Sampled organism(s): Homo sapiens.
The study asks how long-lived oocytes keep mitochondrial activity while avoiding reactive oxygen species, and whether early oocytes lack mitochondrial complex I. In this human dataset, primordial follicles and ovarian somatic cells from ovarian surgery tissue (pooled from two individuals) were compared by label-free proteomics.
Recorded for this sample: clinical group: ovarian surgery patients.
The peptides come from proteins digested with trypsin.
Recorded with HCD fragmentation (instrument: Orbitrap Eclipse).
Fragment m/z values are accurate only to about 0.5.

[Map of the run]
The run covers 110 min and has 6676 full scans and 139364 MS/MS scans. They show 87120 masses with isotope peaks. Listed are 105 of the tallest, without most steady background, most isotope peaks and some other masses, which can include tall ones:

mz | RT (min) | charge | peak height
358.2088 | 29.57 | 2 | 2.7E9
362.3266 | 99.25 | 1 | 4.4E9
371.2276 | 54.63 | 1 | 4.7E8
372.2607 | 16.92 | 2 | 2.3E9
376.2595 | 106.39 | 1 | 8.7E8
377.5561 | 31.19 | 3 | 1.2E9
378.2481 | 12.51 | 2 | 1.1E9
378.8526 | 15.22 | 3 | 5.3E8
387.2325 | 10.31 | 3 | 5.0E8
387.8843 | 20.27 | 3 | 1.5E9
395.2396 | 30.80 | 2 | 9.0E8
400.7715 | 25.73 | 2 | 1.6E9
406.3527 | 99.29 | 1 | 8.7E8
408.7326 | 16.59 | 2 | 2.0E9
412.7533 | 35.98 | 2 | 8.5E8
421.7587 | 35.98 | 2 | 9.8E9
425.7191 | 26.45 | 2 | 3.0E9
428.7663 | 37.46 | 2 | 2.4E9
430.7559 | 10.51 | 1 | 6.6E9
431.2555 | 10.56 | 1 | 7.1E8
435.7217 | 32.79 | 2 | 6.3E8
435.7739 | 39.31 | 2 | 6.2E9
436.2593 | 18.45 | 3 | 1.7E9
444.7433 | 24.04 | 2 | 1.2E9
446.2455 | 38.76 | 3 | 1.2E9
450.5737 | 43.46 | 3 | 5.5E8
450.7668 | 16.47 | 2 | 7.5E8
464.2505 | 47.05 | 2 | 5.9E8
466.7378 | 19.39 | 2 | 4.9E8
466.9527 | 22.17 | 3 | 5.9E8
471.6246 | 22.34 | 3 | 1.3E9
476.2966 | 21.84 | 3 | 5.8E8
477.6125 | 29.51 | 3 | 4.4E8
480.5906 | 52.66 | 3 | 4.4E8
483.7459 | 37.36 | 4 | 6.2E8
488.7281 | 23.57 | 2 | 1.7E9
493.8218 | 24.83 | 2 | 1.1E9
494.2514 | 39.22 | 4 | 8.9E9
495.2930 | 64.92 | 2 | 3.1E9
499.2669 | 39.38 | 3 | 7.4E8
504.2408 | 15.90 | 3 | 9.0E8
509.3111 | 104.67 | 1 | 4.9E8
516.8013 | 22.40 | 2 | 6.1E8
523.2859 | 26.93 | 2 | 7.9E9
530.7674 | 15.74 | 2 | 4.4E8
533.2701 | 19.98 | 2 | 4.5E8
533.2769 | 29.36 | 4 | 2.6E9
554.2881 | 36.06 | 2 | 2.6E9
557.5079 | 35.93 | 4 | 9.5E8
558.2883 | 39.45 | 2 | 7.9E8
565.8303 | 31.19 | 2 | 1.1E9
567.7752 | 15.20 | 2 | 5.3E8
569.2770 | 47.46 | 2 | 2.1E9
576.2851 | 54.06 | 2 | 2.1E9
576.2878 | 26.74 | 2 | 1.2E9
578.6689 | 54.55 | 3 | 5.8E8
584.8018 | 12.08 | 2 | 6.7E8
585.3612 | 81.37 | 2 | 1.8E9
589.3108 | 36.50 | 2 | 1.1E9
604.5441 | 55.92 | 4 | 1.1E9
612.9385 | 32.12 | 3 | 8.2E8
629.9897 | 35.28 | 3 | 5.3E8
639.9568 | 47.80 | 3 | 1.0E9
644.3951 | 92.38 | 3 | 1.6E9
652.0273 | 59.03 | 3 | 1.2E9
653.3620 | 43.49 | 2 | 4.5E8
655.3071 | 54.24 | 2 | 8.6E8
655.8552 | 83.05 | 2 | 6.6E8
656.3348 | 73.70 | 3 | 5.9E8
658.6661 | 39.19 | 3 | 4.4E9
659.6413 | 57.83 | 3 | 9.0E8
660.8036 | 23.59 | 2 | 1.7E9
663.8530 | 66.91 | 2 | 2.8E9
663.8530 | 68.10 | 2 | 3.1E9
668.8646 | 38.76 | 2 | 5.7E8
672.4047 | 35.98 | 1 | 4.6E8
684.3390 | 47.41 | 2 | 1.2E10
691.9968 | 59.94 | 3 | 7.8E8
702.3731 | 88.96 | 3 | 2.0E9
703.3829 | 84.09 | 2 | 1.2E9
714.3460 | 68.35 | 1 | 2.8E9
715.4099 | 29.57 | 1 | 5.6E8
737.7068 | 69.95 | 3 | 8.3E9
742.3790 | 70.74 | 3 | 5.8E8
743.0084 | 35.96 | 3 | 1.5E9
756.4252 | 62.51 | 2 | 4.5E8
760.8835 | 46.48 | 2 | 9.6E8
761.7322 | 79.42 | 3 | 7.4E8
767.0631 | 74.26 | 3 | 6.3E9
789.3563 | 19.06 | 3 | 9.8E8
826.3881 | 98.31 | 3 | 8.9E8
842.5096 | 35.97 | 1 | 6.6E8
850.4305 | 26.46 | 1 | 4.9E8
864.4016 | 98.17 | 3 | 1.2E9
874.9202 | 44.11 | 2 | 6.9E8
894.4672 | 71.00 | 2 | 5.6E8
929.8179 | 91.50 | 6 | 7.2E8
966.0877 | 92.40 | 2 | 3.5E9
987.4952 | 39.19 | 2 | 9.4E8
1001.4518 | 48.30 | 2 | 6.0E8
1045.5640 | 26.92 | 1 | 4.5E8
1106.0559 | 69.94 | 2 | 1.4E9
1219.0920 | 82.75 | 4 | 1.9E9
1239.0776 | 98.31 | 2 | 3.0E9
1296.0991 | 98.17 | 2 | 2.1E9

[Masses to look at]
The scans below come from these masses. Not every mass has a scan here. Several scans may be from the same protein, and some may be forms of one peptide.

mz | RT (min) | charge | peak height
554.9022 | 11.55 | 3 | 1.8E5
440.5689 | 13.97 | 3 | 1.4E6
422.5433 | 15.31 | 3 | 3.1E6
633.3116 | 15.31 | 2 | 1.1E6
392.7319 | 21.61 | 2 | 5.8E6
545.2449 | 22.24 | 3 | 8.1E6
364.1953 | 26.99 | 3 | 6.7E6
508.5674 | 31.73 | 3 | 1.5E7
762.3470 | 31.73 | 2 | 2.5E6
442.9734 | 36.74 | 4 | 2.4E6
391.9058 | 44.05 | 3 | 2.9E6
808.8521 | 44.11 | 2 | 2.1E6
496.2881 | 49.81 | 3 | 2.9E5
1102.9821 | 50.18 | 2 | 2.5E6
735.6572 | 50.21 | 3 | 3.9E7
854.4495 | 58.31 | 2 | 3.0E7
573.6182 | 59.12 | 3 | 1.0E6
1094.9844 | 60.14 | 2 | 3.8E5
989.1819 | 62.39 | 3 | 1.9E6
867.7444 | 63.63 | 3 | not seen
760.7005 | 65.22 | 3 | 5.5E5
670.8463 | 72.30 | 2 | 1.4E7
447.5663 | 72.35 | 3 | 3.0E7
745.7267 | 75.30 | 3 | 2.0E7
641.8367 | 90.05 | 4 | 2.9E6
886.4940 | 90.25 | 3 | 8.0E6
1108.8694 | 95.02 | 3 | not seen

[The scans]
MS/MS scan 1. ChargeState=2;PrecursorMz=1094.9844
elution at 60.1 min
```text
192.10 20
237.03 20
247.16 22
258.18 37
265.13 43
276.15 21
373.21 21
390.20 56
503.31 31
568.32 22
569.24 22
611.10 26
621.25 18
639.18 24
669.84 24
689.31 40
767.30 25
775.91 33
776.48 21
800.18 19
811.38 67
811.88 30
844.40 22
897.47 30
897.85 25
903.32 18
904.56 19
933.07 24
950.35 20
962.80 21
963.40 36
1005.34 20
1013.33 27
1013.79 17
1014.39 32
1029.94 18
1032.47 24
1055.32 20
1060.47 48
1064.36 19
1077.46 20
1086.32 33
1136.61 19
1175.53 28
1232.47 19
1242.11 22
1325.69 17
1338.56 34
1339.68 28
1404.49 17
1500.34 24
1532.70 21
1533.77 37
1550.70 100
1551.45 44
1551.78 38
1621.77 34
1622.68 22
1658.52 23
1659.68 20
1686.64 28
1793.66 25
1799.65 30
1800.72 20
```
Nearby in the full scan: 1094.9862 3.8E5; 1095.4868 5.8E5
Assignment: YTMGDAPDYDRSQWLNEK
Estimated probability: 99%
Other contenders: none close
From: Glutathione S-transferase Mu 1 (GSTM1, P09488) (or a close relative)
Explained peaks:
  237.03 a2
  247.16 b2-H2O
  265.13 b2
  276.15 y2
  373.21 y3-NH3
  390.20 y3
  503.31 y4
  568.32 b5
  621.25 b6-H2O
  639.18 b6
  669.84 y10^2
  689.31 y5
  775.91 y12^2
  811.38 y13^2
  897.47 y15^2
  904.56 y7
  963.40 y16^2
  1014.39 b9
  1060.47 y8
  1086.32 precursor-H2O^2
  1175.53 y9
  1338.56 y10
  1339.68 y10+i
  1532.70 y12-H2O
  1550.70 y12
  1621.77 y13
  1622.68 y13+i
  1686.64 b14
  1793.66 y15
  1799.65 b15
  1800.72 b15+i

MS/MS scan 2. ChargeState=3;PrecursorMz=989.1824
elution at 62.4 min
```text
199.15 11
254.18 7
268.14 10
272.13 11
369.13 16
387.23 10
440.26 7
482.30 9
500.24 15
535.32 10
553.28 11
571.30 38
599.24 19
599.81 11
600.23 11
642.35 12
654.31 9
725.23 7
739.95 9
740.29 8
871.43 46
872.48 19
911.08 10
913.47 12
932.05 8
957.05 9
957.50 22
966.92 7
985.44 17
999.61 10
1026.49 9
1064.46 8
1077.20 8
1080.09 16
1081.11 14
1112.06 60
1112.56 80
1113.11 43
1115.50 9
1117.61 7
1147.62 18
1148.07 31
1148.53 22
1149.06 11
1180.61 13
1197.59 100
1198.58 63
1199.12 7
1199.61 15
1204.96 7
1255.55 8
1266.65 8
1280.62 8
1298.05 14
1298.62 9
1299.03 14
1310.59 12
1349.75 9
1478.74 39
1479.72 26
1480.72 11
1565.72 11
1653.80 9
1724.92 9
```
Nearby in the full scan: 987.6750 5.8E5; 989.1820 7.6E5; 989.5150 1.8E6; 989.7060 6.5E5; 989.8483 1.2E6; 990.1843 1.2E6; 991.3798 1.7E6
Assignment: TAPTSTIAPGVVM[Oxidation]ASSPALPTQPAEEAARK
Estimated probability: 90%
Other contenders: none close
From: Cyclic AMP-responsive element-binding protein 1 (CREB1, P16220)
Explained peaks:
  440.26 b5-H2O
  500.24 y9^2
  599.24 y11^2
  654.31 b7-H2O
  725.23 b8-H2O
  739.95 y14^2
  871.43 y8
  872.48 y8+i
  932.05 y28^3
  985.44 y19^2
  999.61 y9
  1112.56 y22^2
  1148.07 y23^2
  1180.61 y11-NH3
  1197.59 y11
  1198.58 y11+i
  1298.05 y26^2
  1310.59 y12
  1478.74 y14
  1479.72 y14+i
  1565.72 y15

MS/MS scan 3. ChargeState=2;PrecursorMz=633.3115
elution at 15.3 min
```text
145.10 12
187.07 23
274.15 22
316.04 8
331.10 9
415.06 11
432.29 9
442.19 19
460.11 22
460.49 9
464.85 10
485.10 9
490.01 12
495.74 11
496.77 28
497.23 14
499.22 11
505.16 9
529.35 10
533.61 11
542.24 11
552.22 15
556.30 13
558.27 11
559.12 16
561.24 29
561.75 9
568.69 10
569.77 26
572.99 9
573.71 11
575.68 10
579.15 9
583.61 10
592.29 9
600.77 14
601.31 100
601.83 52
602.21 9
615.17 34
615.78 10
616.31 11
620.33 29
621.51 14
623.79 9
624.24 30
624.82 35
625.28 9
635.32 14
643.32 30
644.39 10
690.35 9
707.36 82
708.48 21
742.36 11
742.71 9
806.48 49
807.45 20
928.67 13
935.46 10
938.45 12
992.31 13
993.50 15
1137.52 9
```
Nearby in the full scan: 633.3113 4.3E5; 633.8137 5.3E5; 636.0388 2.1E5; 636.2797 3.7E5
Assignment: SGEGEVSGLM[Oxidation]RK
Estimated probability: 99%
Other contenders: none close
From: Transcription intermediary factor 1-beta (TRIM28, Q13263)
Explained peaks:
  145.10 b2
  274.15 b3
  331.10 b4
  432.29 y3-H2O or a5
  442.19 b5-H2O
  460.11 b5
  496.77 y9^2
  559.12 b6
  561.24 y10^2
  620.33 y5
  621.51 y5+i
  624.24 precursor-H2O^2
  690.35 y6-NH3
  707.36 y6
  708.48 y6+i
  806.48 y7
  807.45 y7+i
  935.46 y8

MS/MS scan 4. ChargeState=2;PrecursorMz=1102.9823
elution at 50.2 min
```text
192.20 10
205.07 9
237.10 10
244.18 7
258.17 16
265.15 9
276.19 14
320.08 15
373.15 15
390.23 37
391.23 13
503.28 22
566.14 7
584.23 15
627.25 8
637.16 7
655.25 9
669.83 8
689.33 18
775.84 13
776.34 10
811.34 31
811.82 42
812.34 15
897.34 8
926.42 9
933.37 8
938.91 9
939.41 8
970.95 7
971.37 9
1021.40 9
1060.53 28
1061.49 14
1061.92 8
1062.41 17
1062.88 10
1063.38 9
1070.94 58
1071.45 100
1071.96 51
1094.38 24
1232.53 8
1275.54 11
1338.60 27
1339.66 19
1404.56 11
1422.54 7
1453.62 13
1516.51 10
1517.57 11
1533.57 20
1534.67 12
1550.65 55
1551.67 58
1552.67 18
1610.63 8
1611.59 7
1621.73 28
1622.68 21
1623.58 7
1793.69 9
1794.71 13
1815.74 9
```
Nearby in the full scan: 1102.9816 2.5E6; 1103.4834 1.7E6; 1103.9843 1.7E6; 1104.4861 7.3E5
Relative to scan 1, the neutral mass is about 16.00 Da heavier. The peaks in common include scan 1's y10, y10^2, y12, y12^2, y13, y13^2, y15 and y15^2. Moved by the same mass, divided by the ion's charge: that scan's b5 to 584.23, b6 to 655.25, b15 to 1815.74, y16^2 to 971.37.
Assignment: YTM[Oxidation]GDAPDYDRSQWLNEK
Estimated probability: 99%
Other contenders: none close
From: Glutathione S-transferase Mu 1 (GSTM1, P09488) (or a close relative)
Explained peaks:
  237.10 a2
  258.17 y2-H2O
  265.15 b2
  276.19 y2
  373.15 y3-NH3
  390.23 y3
  391.23 y3+i
  503.28 y4
  566.14 b5-H2O
  584.23 b5
  627.25 a6
  637.16 b6-H2O
  655.25 b6
  669.83 y10^2
  689.33 y5
  775.84 y12^2
  811.82 y13^2
  897.34 y15^2
  971.37 y16^2
  1060.53 y8
  1061.49 y8+i
  1338.60 y10
  1339.66 y10+i
  1453.62 y11
  1516.51 b13
  1517.57 b13+i
  1550.65 y12
  1551.67 y12+i
  1621.73 y13
  1622.68 y13+i
  1793.69 y15
  1815.74 b15

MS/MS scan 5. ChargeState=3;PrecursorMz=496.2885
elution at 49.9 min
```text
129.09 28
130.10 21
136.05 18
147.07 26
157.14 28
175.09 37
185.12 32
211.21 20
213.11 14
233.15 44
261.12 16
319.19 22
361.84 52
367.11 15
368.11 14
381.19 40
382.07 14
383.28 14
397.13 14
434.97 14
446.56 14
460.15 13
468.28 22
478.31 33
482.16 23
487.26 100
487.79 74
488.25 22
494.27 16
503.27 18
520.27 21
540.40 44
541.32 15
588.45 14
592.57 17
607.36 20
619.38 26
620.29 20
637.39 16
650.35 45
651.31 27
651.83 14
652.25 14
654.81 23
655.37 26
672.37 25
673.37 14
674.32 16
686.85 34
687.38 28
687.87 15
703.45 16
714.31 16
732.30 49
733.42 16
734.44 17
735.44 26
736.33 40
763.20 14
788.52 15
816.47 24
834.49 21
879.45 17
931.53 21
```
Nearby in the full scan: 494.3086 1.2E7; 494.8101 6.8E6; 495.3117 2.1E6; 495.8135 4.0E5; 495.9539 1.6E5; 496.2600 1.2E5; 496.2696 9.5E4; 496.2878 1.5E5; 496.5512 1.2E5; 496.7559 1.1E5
Assignment: LAARQPIELLSM[Oxidation]K at M+1
Estimated probability: 99%
Other contenders: none close
From: Pre-mRNA-splicing factor SPF27 (BCAS2, O75934)
Explained peaks:
  129.09 y1-H2O
  147.07 y1
  157.14 a2
  185.12 b2
  319.19 b6^2
  381.19 y3
  382.07 y3+i
  487.79 b9-H2O^2
  494.27 y4
  540.40 b5
  541.32 b5+i
  607.36 y5
  619.38 b6-H2O
  637.39 b6
  651.83 y11^2
  686.85 y12^2
  736.33 y6
  879.45 b8

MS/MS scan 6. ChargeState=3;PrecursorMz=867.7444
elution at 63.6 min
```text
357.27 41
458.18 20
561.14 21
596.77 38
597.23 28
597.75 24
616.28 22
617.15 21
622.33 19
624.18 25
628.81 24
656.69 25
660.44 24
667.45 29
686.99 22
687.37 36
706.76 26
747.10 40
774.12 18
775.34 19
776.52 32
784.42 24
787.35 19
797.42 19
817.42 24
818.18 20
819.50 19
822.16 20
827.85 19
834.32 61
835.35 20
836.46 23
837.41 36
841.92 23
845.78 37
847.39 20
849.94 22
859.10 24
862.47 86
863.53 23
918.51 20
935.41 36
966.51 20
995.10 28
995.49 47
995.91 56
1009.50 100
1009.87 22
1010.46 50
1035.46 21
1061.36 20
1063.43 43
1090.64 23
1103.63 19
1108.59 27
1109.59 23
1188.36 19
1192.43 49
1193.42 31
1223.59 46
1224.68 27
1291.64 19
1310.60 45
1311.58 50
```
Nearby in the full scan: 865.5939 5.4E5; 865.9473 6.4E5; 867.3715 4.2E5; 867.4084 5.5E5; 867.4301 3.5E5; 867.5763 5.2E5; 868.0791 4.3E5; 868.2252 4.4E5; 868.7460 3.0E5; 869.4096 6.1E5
Assignment: ARMQEAM[Oxidation]TQEVSDVFSDTTTPIK
Estimated probability: 80%
Other contenders: ARM[Oxidation]QEAMTQEVSDVFSDTTTPIK [20%]
From: Vinculin (VCL, P18206)
Explained peaks (top candidate):
  357.27 y3
  458.18 y4
  596.77 b10^2
  616.28 b5
  660.44 y6
  687.37 b6
  747.10 b13^2
  775.34 y7
  834.32 b7
  835.35 b7+i
  862.47 y8
  863.53 y8+i
  935.41 b8
  1009.50 y9
  1035.46 a9
  1063.43 b9
  1108.59 y10
  1109.59 y10+i
  1192.43 b10
  1193.42 b10+i
  1223.59 y11
  1224.68 y11+i
  1291.64 b11
  1310.60 y12

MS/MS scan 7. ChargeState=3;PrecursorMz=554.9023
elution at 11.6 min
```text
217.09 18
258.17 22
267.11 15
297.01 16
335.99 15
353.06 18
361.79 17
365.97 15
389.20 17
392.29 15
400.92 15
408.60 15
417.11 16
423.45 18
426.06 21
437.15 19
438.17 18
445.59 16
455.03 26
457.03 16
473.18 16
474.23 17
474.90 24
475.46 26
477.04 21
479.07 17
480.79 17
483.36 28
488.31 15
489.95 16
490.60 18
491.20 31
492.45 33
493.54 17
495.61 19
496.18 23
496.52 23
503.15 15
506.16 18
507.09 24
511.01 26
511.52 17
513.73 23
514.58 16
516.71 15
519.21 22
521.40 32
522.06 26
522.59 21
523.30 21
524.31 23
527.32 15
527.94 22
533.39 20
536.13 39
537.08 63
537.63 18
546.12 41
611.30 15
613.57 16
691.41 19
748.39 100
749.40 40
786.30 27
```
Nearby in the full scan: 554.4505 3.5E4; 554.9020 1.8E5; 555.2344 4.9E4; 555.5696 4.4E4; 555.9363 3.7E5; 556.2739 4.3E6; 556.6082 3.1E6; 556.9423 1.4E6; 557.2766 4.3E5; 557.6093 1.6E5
Assignment: EHQEM[Oxidation]DEGSQSLEK
Estimated probability: 98%
Other contenders: none close
From: Protein ELYS (AHCTF1, Q8WYP5)
Explained peaks:
  267.11 b2
  389.20 y3
  521.40 b9-H2O^2
  524.31 b4
  691.41 y6
  748.39 y7
  749.40 y7+i
  786.30 b6

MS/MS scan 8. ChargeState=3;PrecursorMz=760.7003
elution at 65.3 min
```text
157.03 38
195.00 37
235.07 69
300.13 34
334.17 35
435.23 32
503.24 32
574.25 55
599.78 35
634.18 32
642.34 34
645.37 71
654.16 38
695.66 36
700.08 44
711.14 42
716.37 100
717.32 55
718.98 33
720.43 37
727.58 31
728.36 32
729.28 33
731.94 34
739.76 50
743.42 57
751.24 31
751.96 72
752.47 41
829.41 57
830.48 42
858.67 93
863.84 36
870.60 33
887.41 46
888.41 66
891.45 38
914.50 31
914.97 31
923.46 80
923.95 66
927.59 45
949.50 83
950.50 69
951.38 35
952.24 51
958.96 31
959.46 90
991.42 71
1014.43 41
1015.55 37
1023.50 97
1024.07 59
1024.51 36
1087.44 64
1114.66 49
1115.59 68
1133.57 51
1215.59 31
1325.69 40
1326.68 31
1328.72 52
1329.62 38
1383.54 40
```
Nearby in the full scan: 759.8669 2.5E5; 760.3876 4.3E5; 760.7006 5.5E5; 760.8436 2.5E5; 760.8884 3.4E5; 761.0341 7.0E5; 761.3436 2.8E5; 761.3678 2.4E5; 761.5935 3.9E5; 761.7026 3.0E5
Assignment: SM[Oxidation]EAEM[Oxidation]IQLQEELAAAERAK
Estimated probability: 99%
Other contenders: none close
From: Myosin-9 (MYH9, P35579)
Explained peaks:
  235.07 b2
  503.24 y4
  574.25 y5
  645.37 y6
  711.14 b6
  716.37 y7
  717.32 y7+i
  729.28 y13^2
  731.94 y19^3
  829.41 y8
  923.46 y16^2
  952.24 b8
  959.46 y17^2
  1023.50 y18^2
  1087.44 y10
  1215.59 y11
  1328.72 y12
  1329.62 y12+i

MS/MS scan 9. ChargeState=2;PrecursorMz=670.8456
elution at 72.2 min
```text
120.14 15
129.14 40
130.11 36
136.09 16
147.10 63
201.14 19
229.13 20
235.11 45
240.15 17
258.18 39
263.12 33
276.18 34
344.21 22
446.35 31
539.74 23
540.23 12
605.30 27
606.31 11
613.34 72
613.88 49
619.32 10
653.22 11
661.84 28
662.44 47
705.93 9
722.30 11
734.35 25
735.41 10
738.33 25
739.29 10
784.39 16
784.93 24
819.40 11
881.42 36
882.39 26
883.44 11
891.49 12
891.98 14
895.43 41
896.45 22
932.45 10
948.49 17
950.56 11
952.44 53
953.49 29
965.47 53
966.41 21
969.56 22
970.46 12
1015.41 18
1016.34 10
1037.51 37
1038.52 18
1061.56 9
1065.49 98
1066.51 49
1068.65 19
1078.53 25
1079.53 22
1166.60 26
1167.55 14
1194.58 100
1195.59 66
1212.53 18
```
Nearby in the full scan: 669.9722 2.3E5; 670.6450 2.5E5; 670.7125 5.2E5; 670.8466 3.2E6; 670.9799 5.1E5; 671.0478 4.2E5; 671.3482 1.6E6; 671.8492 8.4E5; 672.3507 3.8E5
Assignment: DFISRFEGLEK
Estimated probability: 99%
Other contenders: none close
From: Glutathione S-transferase Mu 1 (GSTM1, P09488) (or a close relative)
Explained peaks:
  120.14 imm. F
  129.14 y1-H2O
  147.10 y1
  235.11 a2
  258.18 y2-H2O
  263.12 b2
  276.18 y2
  446.35 y4
  539.74 y9^2
  613.34 y10^2
  619.32 b5
  661.84 precursor-H2O^2
  722.30 y6
  895.43 b7
  896.45 b7+i
  948.49 y8-NH3
  952.44 b8
  953.49 b8+i
  965.47 y8
  966.41 y8+i
  1061.56 y9-NH3
  1065.49 b9
  1066.51 b9+i
  1078.53 y9
  1079.53 y9+i
  1166.60 a10
  1194.58 b10
  1195.59 b10+i

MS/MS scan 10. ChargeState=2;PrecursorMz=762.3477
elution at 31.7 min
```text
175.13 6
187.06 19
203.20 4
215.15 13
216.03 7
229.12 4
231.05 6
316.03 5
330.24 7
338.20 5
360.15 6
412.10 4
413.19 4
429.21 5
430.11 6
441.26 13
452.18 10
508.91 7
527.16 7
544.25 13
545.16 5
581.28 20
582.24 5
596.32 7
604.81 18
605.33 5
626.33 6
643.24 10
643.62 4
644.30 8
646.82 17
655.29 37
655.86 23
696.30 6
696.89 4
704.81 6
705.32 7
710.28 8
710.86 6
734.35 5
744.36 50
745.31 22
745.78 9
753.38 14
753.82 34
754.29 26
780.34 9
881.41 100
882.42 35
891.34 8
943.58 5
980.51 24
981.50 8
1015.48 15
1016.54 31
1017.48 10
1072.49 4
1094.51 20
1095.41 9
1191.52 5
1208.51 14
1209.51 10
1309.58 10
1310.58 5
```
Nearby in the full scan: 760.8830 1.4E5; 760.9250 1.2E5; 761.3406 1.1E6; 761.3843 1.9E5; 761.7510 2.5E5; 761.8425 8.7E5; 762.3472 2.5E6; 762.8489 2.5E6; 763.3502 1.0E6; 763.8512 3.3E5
Assignment: DVTNNVHYENYR
Estimated probability: 99%
Other contenders: none close
From: Septin-7 (SEPTIN7, Q16181)
Explained peaks:
  175.13 y1
  187.06 a2
  215.15 b2
  316.03 b3
  338.20 y2
  412.10 b4-H2O
  430.11 b4
  441.26 y6^2
  452.18 y3
  527.16 b5-NH3
  544.25 b5
  545.16 b5+i
  581.28 y4
  582.24 y4+i
  604.81 y9^2
  626.33 b6-NH3
  643.24 b6
  655.29 y10^2
  704.81 y11^2
  744.36 y5
  745.31 y5+i
  753.82 precursor-H2O^2
  780.34 b7
  881.41 y6
  882.42 y6+i
  943.58 b8
  980.51 y7
  981.50 y7+i
  1072.49 b9
  1094.51 y8
  1095.41 y8+i
  1191.52 y9-NH3
  1208.51 y9
  1209.51 y9+i
  1309.58 y10
  1310.58 y10+i

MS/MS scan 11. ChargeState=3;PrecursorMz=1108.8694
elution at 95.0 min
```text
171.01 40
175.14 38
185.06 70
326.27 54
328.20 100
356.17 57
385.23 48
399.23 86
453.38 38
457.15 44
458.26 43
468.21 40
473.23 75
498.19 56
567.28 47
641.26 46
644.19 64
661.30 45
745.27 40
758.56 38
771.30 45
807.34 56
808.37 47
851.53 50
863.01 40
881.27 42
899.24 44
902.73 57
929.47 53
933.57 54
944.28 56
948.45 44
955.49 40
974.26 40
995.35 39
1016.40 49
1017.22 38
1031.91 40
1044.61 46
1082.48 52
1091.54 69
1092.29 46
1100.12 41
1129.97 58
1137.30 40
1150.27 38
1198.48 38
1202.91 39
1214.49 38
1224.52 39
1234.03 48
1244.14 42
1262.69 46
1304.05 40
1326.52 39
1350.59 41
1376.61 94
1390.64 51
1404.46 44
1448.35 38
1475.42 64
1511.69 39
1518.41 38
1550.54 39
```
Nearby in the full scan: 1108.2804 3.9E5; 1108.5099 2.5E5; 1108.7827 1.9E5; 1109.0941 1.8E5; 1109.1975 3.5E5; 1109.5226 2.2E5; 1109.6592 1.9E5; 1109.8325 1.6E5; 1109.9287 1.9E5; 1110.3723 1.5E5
Assignment: unassigned

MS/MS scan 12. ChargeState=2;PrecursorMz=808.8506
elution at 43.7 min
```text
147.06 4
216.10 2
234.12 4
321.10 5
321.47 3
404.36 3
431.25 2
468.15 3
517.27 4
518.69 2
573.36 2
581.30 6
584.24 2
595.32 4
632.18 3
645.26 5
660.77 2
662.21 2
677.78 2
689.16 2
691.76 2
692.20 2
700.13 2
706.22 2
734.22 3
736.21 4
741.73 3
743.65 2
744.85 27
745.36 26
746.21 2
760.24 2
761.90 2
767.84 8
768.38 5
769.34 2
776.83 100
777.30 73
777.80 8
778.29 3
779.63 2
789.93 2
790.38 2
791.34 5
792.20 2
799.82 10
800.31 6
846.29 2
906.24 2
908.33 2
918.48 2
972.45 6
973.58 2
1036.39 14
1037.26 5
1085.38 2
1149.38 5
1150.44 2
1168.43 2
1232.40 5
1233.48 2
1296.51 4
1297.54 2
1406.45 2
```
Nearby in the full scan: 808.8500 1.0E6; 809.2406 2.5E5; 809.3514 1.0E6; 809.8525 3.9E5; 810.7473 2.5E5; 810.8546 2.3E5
Assignment: [Gln->pyro-Glu]-QFRTEM[Oxidation]EDLM[Oxidation]SSK
Estimated probability: 99%
Other contenders: none close
From: Myosin-9 (MYH9, P35579)
Explained peaks:
  147.06 y1
  216.10 y2-H2O
  234.12 y2
  321.10 y3
  468.15 y4
  581.30 y5
  645.26 b5
  799.82 precursor-H2O^2
  972.45 y8
  973.58 y8+i
  1036.39 b8
  1037.26 b8+i
  1149.38 b9
  1150.44 b9+i
  1296.51 b10
  1297.54 b10+i

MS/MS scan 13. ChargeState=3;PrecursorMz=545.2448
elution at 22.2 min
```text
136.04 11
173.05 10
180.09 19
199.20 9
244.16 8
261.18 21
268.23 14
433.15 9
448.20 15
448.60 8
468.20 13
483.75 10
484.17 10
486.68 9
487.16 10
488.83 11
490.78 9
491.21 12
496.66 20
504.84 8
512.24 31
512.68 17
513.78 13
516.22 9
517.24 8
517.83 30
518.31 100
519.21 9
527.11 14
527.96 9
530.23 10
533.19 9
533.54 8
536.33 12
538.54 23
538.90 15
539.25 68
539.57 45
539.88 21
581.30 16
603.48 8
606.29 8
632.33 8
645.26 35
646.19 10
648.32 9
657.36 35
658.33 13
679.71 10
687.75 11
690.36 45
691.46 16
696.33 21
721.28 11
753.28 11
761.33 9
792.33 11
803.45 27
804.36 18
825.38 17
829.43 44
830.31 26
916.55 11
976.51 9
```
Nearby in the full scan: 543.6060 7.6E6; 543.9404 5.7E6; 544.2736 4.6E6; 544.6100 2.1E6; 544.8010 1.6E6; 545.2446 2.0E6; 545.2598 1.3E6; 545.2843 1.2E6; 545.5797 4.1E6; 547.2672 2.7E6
Assignment: QFRTEM[Oxidation]EDLM[Oxidation]SSK
Estimated probability: 99%
Other contenders: none close
From: Myosin-9 (MYH9, P35579)
Explained peaks:
  468.20 y4
  486.68 y8^2
  516.22 b4-NH3
  518.31 b8-H2O^2
  533.19 b4
  539.25 precursor-H2O^3
  581.30 y5
  645.26 b5-NH3
  646.19 b5-NH3+i
  657.36 b10^2
  696.33 y6
  753.28 y12^2
  825.38 y7

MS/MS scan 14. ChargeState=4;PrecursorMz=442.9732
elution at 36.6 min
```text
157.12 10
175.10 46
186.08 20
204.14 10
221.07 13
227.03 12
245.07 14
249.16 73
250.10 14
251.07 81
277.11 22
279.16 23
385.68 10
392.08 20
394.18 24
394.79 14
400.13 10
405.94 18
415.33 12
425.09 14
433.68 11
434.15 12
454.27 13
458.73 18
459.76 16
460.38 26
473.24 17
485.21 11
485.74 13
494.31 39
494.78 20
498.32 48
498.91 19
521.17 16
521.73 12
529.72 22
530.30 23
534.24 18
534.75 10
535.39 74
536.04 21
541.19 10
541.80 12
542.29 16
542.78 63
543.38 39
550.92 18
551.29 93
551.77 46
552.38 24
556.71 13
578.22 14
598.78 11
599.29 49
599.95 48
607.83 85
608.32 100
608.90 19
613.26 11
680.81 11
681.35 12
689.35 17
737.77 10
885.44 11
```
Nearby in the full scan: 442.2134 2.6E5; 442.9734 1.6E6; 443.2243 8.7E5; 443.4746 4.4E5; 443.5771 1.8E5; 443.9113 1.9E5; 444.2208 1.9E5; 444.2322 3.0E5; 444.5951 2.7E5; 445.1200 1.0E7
Assignment: FEDYLNAESRVNRR
Estimated probability: 99%
Other contenders: none close
From: Septin-7 (SEPTIN7, Q16181)
Explained peaks:
  175.10 y1
  249.16 a2
  277.11 b2
  392.08 b3
  458.73 y7^2
  494.31 y8^2
  498.32 y12^3
  535.39 b9^2
  551.29 y9^2
  608.32 y10^2
  613.26 b10^2
  689.35 y11^2

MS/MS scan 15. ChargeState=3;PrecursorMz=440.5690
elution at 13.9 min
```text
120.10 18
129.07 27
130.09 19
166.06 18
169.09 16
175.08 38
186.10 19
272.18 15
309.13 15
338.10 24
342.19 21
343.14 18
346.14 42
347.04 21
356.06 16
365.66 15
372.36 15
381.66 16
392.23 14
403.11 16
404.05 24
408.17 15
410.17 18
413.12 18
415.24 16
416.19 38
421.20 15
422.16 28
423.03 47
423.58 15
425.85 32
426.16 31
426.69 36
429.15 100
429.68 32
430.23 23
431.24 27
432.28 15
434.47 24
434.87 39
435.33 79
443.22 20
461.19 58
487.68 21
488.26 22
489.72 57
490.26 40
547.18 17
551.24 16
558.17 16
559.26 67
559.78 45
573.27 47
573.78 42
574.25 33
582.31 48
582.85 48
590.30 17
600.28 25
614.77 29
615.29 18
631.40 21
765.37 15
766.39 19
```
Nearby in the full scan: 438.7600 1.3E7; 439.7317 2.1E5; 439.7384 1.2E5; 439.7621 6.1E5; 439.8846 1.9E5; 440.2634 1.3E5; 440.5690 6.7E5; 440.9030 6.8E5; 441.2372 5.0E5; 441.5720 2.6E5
Assignment: GQRFTLRDGNR
Estimated probability: 99%
Other contenders: none close
From: Elongation factor Tu, mitochondrial (TUFM, P49411)
Explained peaks:
  120.10 imm. F
  175.08 y1
  186.10 b2
  309.13 y5^2
  342.19 b3
  346.14 y3
  365.66 y6^2
  416.19 y7^2
  434.87 precursor-H2O^3
  443.22 y4-H2O
  461.19 y4
  487.68 b8^2
  489.72 y8^2
  573.27 b10^2
  590.30 b5

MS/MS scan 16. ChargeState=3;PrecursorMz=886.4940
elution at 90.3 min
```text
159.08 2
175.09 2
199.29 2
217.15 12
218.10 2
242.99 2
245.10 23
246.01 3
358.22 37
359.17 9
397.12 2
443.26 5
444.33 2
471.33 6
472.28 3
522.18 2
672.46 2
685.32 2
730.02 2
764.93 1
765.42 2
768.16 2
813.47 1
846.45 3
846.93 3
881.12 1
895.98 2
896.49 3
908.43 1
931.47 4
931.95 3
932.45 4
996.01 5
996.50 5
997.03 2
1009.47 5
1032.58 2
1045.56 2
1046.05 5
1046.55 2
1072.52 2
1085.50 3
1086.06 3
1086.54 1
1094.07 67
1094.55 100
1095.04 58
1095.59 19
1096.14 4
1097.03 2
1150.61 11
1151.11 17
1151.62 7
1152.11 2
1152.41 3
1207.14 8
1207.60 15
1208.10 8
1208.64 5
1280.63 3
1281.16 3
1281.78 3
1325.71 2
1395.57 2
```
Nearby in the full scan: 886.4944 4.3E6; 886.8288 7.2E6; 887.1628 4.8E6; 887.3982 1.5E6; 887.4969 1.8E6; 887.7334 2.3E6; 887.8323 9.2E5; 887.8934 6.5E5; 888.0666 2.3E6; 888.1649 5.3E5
Assignment: PFLLPVEAVYSVPGRGTVVTGTLER
Estimated probability: 99%
Other contenders: none close
From: Elongation factor Tu, mitochondrial (TUFM, P49411)
Explained peaks:
  175.09 y1
  217.15 a2
  245.10 b2
  358.22 b3
  359.17 b3+i
  443.26 a4
  471.33 b4
  846.45 y16^2
  895.98 y17^2
  931.47 y18^2
  996.01 y19^2
  1094.55 y21^2
  1151.11 y22^2
  1207.60 y23^2
  1280.63 y24^2
  1325.71 y13-NH3

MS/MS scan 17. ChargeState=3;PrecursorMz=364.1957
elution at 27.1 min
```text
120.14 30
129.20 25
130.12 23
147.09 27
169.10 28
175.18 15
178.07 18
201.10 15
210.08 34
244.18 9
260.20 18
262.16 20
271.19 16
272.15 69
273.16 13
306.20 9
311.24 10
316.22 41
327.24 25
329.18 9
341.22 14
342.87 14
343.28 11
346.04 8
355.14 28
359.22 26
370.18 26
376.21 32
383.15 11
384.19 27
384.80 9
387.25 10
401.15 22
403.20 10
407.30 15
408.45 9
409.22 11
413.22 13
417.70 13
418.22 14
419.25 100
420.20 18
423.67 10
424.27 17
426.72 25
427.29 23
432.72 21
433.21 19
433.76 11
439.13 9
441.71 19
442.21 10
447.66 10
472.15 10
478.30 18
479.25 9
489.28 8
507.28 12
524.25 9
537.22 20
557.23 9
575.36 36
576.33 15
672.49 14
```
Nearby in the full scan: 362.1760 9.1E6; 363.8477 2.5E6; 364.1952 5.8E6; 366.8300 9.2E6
Assignment: RDM[Oxidation]PPAFIK
Estimated probability: 99%
Other contenders: none close
From: Vinculin (VCL, P18206)
Explained peaks:
  120.14 imm. F
  129.20 a1 or y1-H2O
  147.09 y1
  210.08 b3^2
  244.18 a2
  260.20 y2
  272.15 b2
  342.87 b6^2
  407.30 y3
  419.25 b3
  420.20 b3+i
  478.30 y4
  575.36 y5
  576.33 y5+i
  672.49 y6

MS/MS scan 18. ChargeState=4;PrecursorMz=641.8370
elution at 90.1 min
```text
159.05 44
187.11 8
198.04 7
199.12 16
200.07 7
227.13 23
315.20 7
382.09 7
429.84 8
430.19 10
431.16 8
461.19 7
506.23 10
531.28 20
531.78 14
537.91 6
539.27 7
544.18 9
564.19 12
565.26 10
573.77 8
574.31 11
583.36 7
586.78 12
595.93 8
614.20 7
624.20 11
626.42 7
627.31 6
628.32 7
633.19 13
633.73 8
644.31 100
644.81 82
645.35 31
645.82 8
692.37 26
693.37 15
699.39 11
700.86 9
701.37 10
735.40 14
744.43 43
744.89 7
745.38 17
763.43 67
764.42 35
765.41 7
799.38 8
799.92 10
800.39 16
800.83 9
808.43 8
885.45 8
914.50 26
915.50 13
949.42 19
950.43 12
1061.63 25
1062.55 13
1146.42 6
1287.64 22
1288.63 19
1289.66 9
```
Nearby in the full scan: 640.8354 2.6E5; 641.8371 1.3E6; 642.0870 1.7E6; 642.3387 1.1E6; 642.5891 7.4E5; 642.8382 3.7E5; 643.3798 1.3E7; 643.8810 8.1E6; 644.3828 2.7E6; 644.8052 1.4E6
Assignment: M[Oxidation]RFIQAWQSLPEFGITHFIAR
Estimated probability: 99%
Other contenders: none close
From: Fermitin family homolog 2 (FERMT2, Q96AC1)
Explained peaks:
  159.05 imm. W
  382.09 b6^2
  430.19 y11^3
  506.23 y4
  531.28 y9^2
  564.19 b4
  586.78 y10-H2O^2
  595.93 y10^2
  626.42 y5-NH3
  644.31 y11^2
  692.37 b5
  693.37 b5+i
  701.37 y12^2
  735.40 a6 or y13-H2O^2
  744.43 y6
  744.89 y13^2
  763.43 b6
  764.42 b6+i
  808.43 y14^2
  914.50 y8
  915.50 y8+i
  949.42 b7
  950.43 b7+i
  1061.63 y9
  1062.55 y9+i
  1287.64 y11
  1288.63 y11+i

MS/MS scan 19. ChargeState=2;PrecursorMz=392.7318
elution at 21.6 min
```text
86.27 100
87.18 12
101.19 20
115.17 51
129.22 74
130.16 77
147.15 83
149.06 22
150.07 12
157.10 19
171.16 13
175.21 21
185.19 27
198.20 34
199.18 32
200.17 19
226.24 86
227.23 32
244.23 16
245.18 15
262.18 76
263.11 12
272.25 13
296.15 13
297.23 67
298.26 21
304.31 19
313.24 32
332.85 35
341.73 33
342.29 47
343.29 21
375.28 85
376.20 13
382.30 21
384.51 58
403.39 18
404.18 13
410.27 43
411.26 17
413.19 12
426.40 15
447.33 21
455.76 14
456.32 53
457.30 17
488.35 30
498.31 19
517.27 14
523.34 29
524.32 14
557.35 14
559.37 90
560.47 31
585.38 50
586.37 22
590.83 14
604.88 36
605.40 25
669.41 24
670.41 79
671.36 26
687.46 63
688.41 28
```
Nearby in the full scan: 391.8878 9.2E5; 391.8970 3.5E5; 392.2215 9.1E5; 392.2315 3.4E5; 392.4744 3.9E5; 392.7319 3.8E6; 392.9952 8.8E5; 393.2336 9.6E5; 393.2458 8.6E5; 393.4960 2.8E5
Assignment: PQALLDK
Estimated probability: 99%
Other contenders: none close
From: Fermitin family homolog 2 (FERMT2, Q96AC1)
Explained peaks:
  86.27 imm. L/I
  147.15 y1
  198.20 a2
  226.24 b2
  262.18 y2
  297.23 b3
  375.28 y3
  376.20 y3+i
  382.30 a4
  410.27 b4
  411.26 b4+i
  488.35 y4
  523.34 b5
  559.37 y5
  560.47 y5+i
  669.41 y6-H2O
  687.46 y6
  688.41 y6+i

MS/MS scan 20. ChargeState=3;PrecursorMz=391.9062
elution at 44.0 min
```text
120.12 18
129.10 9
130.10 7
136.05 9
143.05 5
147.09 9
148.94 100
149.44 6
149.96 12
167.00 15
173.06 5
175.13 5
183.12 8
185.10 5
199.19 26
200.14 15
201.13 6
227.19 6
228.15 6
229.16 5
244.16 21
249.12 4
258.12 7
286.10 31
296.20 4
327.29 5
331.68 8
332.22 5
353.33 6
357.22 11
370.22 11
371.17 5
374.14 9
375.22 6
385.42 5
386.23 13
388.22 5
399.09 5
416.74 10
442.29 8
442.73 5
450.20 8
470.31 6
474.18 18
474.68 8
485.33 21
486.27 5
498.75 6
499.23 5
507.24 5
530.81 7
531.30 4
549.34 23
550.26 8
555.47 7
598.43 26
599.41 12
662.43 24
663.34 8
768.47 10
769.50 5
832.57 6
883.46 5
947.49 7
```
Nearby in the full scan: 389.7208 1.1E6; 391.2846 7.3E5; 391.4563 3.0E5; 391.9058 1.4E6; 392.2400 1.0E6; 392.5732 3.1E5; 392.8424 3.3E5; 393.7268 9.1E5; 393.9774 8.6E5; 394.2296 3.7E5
Assignment: IIDGLLVM[Oxidation]RK
Estimated probability: 99%
Other contenders: none close
From: Peptidyl-prolyl cis-trans isomerase H (PPIH, O43447)
Explained peaks:
  129.10 y1-H2O
  147.09 y1
  199.19 a2
  227.19 b2
  286.10 y2-NH3
  331.68 y5^2
  386.23 precursor-H2O^3
  388.22 y6^2
  416.74 y7^2
  450.20 y3
  474.18 y8^2
  530.81 y9^2
  549.34 y4
  550.26 y4+i
  662.43 y5
  663.34 y5+i
  832.57 y7
  947.49 y8

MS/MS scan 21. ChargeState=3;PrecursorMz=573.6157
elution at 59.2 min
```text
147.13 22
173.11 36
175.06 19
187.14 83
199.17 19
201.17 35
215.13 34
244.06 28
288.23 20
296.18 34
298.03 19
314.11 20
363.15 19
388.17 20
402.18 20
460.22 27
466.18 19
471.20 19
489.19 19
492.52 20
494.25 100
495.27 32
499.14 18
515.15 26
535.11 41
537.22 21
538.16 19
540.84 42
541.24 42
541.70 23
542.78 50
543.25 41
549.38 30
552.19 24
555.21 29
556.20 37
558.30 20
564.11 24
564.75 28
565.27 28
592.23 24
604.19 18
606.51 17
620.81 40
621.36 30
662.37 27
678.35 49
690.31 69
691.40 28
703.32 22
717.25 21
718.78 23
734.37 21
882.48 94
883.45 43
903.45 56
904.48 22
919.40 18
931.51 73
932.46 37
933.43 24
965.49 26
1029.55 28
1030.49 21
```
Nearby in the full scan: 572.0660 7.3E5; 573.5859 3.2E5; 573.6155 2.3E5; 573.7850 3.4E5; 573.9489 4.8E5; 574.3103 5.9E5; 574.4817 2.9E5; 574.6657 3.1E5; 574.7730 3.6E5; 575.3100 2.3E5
Assignment: RSSYPVM[Oxidation]GFEFQVR
Estimated probability: 99%
Other contenders: none close
From: WD repeat and FYVE domain-containing protein 1 (WDFY1, Q8IWB7)
Explained peaks:
  175.06 y1
  244.06 b2
  296.18 b5^2
  314.11 b3-NH3
  402.18 y3
  494.25 b4
  495.27 b4+i
  515.15 y8^2
  549.38 y4
  565.27 y9^2
  662.37 a6
  678.35 y5
  690.31 b6
  691.40 b6+i
  882.48 y7
  883.45 y7+i
  1029.55 y8
  1030.49 y8+i

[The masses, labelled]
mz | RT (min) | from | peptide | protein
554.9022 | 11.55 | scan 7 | EHQEM[Oxidation]DEGSQSLEK | AHCTF1
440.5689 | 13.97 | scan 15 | GQRFTLRDGNR | TUFM
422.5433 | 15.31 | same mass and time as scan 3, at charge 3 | SGEGEVSGLM[Oxidation]RK | TRIM28
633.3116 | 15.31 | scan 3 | SGEGEVSGLM[Oxidation]RK | TRIM28
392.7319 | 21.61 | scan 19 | PQALLDK | FERMT2
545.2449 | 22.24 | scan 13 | QFRTEM[Oxidation]EDLM[Oxidation]SSK | MYH9
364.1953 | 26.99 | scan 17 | RDM[Oxidation]PPAFIK | VCL
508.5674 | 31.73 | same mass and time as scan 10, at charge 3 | DVTNNVHYENYR | SEPTIN7
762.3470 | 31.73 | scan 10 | DVTNNVHYENYR | SEPTIN7
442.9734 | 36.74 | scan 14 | FEDYLNAESRVNRR | SEPTIN7
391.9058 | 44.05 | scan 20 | IIDGLLVM[Oxidation]RK | PPIH
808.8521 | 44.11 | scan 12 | [Gln->pyro-Glu]-QFRTEM[Oxidation]EDLM[Oxidation]SSK | MYH9
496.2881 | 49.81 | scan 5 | LAARQPIELLSM[Oxidation]K at M+1 | BCAS2
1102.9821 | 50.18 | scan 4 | YTM[Oxidation]GDAPDYDRSQWLNEK | GSTM1 (or a close relative)
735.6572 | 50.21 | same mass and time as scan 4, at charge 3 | YTM[Oxidation]GDAPDYDRSQWLNEK | GSTM1 (or a close relative)
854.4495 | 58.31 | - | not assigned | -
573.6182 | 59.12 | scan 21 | RSSYPVM[Oxidation]GFEFQVR | WDFY1
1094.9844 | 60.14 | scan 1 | YTMGDAPDYDRSQWLNEK | GSTM1 (or a close relative)
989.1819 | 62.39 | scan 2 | TAPTSTIAPGVVM[Oxidation]ASSPALPTQPAEEAARK | CREB1
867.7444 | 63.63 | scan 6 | ARMQEAM[Oxidation]TQEVSDVFSDTTTPIK (site uncertain) | VCL
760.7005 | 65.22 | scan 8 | SM[Oxidation]EAEM[Oxidation]IQLQEELAAAERAK | MYH9
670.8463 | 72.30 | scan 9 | DFISRFEGLEK | GSTM1 (or a close relative)
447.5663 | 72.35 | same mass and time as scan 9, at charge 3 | DFISRFEGLEK | GSTM1 (or a close relative)
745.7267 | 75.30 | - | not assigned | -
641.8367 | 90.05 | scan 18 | M[Oxidation]RFIQAWQSLPEFGITHFIAR | FERMT2
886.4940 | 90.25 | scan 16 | PFLLPVEAVYSVPGRGTVVTGTLER | TUFM
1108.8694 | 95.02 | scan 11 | not assigned | -

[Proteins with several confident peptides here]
- Scans 1, 4 and 9: 2 peptides of Glutathione S-transferase Mu 1 (GSTM1, P09488). These scans cover residues 33-50 and 183-193 of its 218 residues. Each could also come from a close relative.
- Scans 6 and 17: 2 peptides of Vinculin (VCL, P18206). These scans cover residues 72-80 and 585-607 of its 1134 residues.
- Scans 8, 12 and 13: 2 peptides of Myosin-9 (MYH9, P35579). These scans cover residues 1501-1513 and 1677-1696 of its 1960 residues.
- Scans 10 and 14: 2 peptides of Septin-7 (SEPTIN7, Q16181). These scans cover residues 138-151 and 299-310 of its 437 residues.
- Scans 15 and 16: 2 peptides of Elongation factor Tu, mitochondrial (TUFM, P49411). These scans cover residues 260-284 and 422-432 of its 455 residues.
- Scans 18 and 19: 2 peptides of Fermitin family homolog 2 (FERMT2, Q96AC1). These scans cover residues 239-245 and 556-576 of its 680 residues.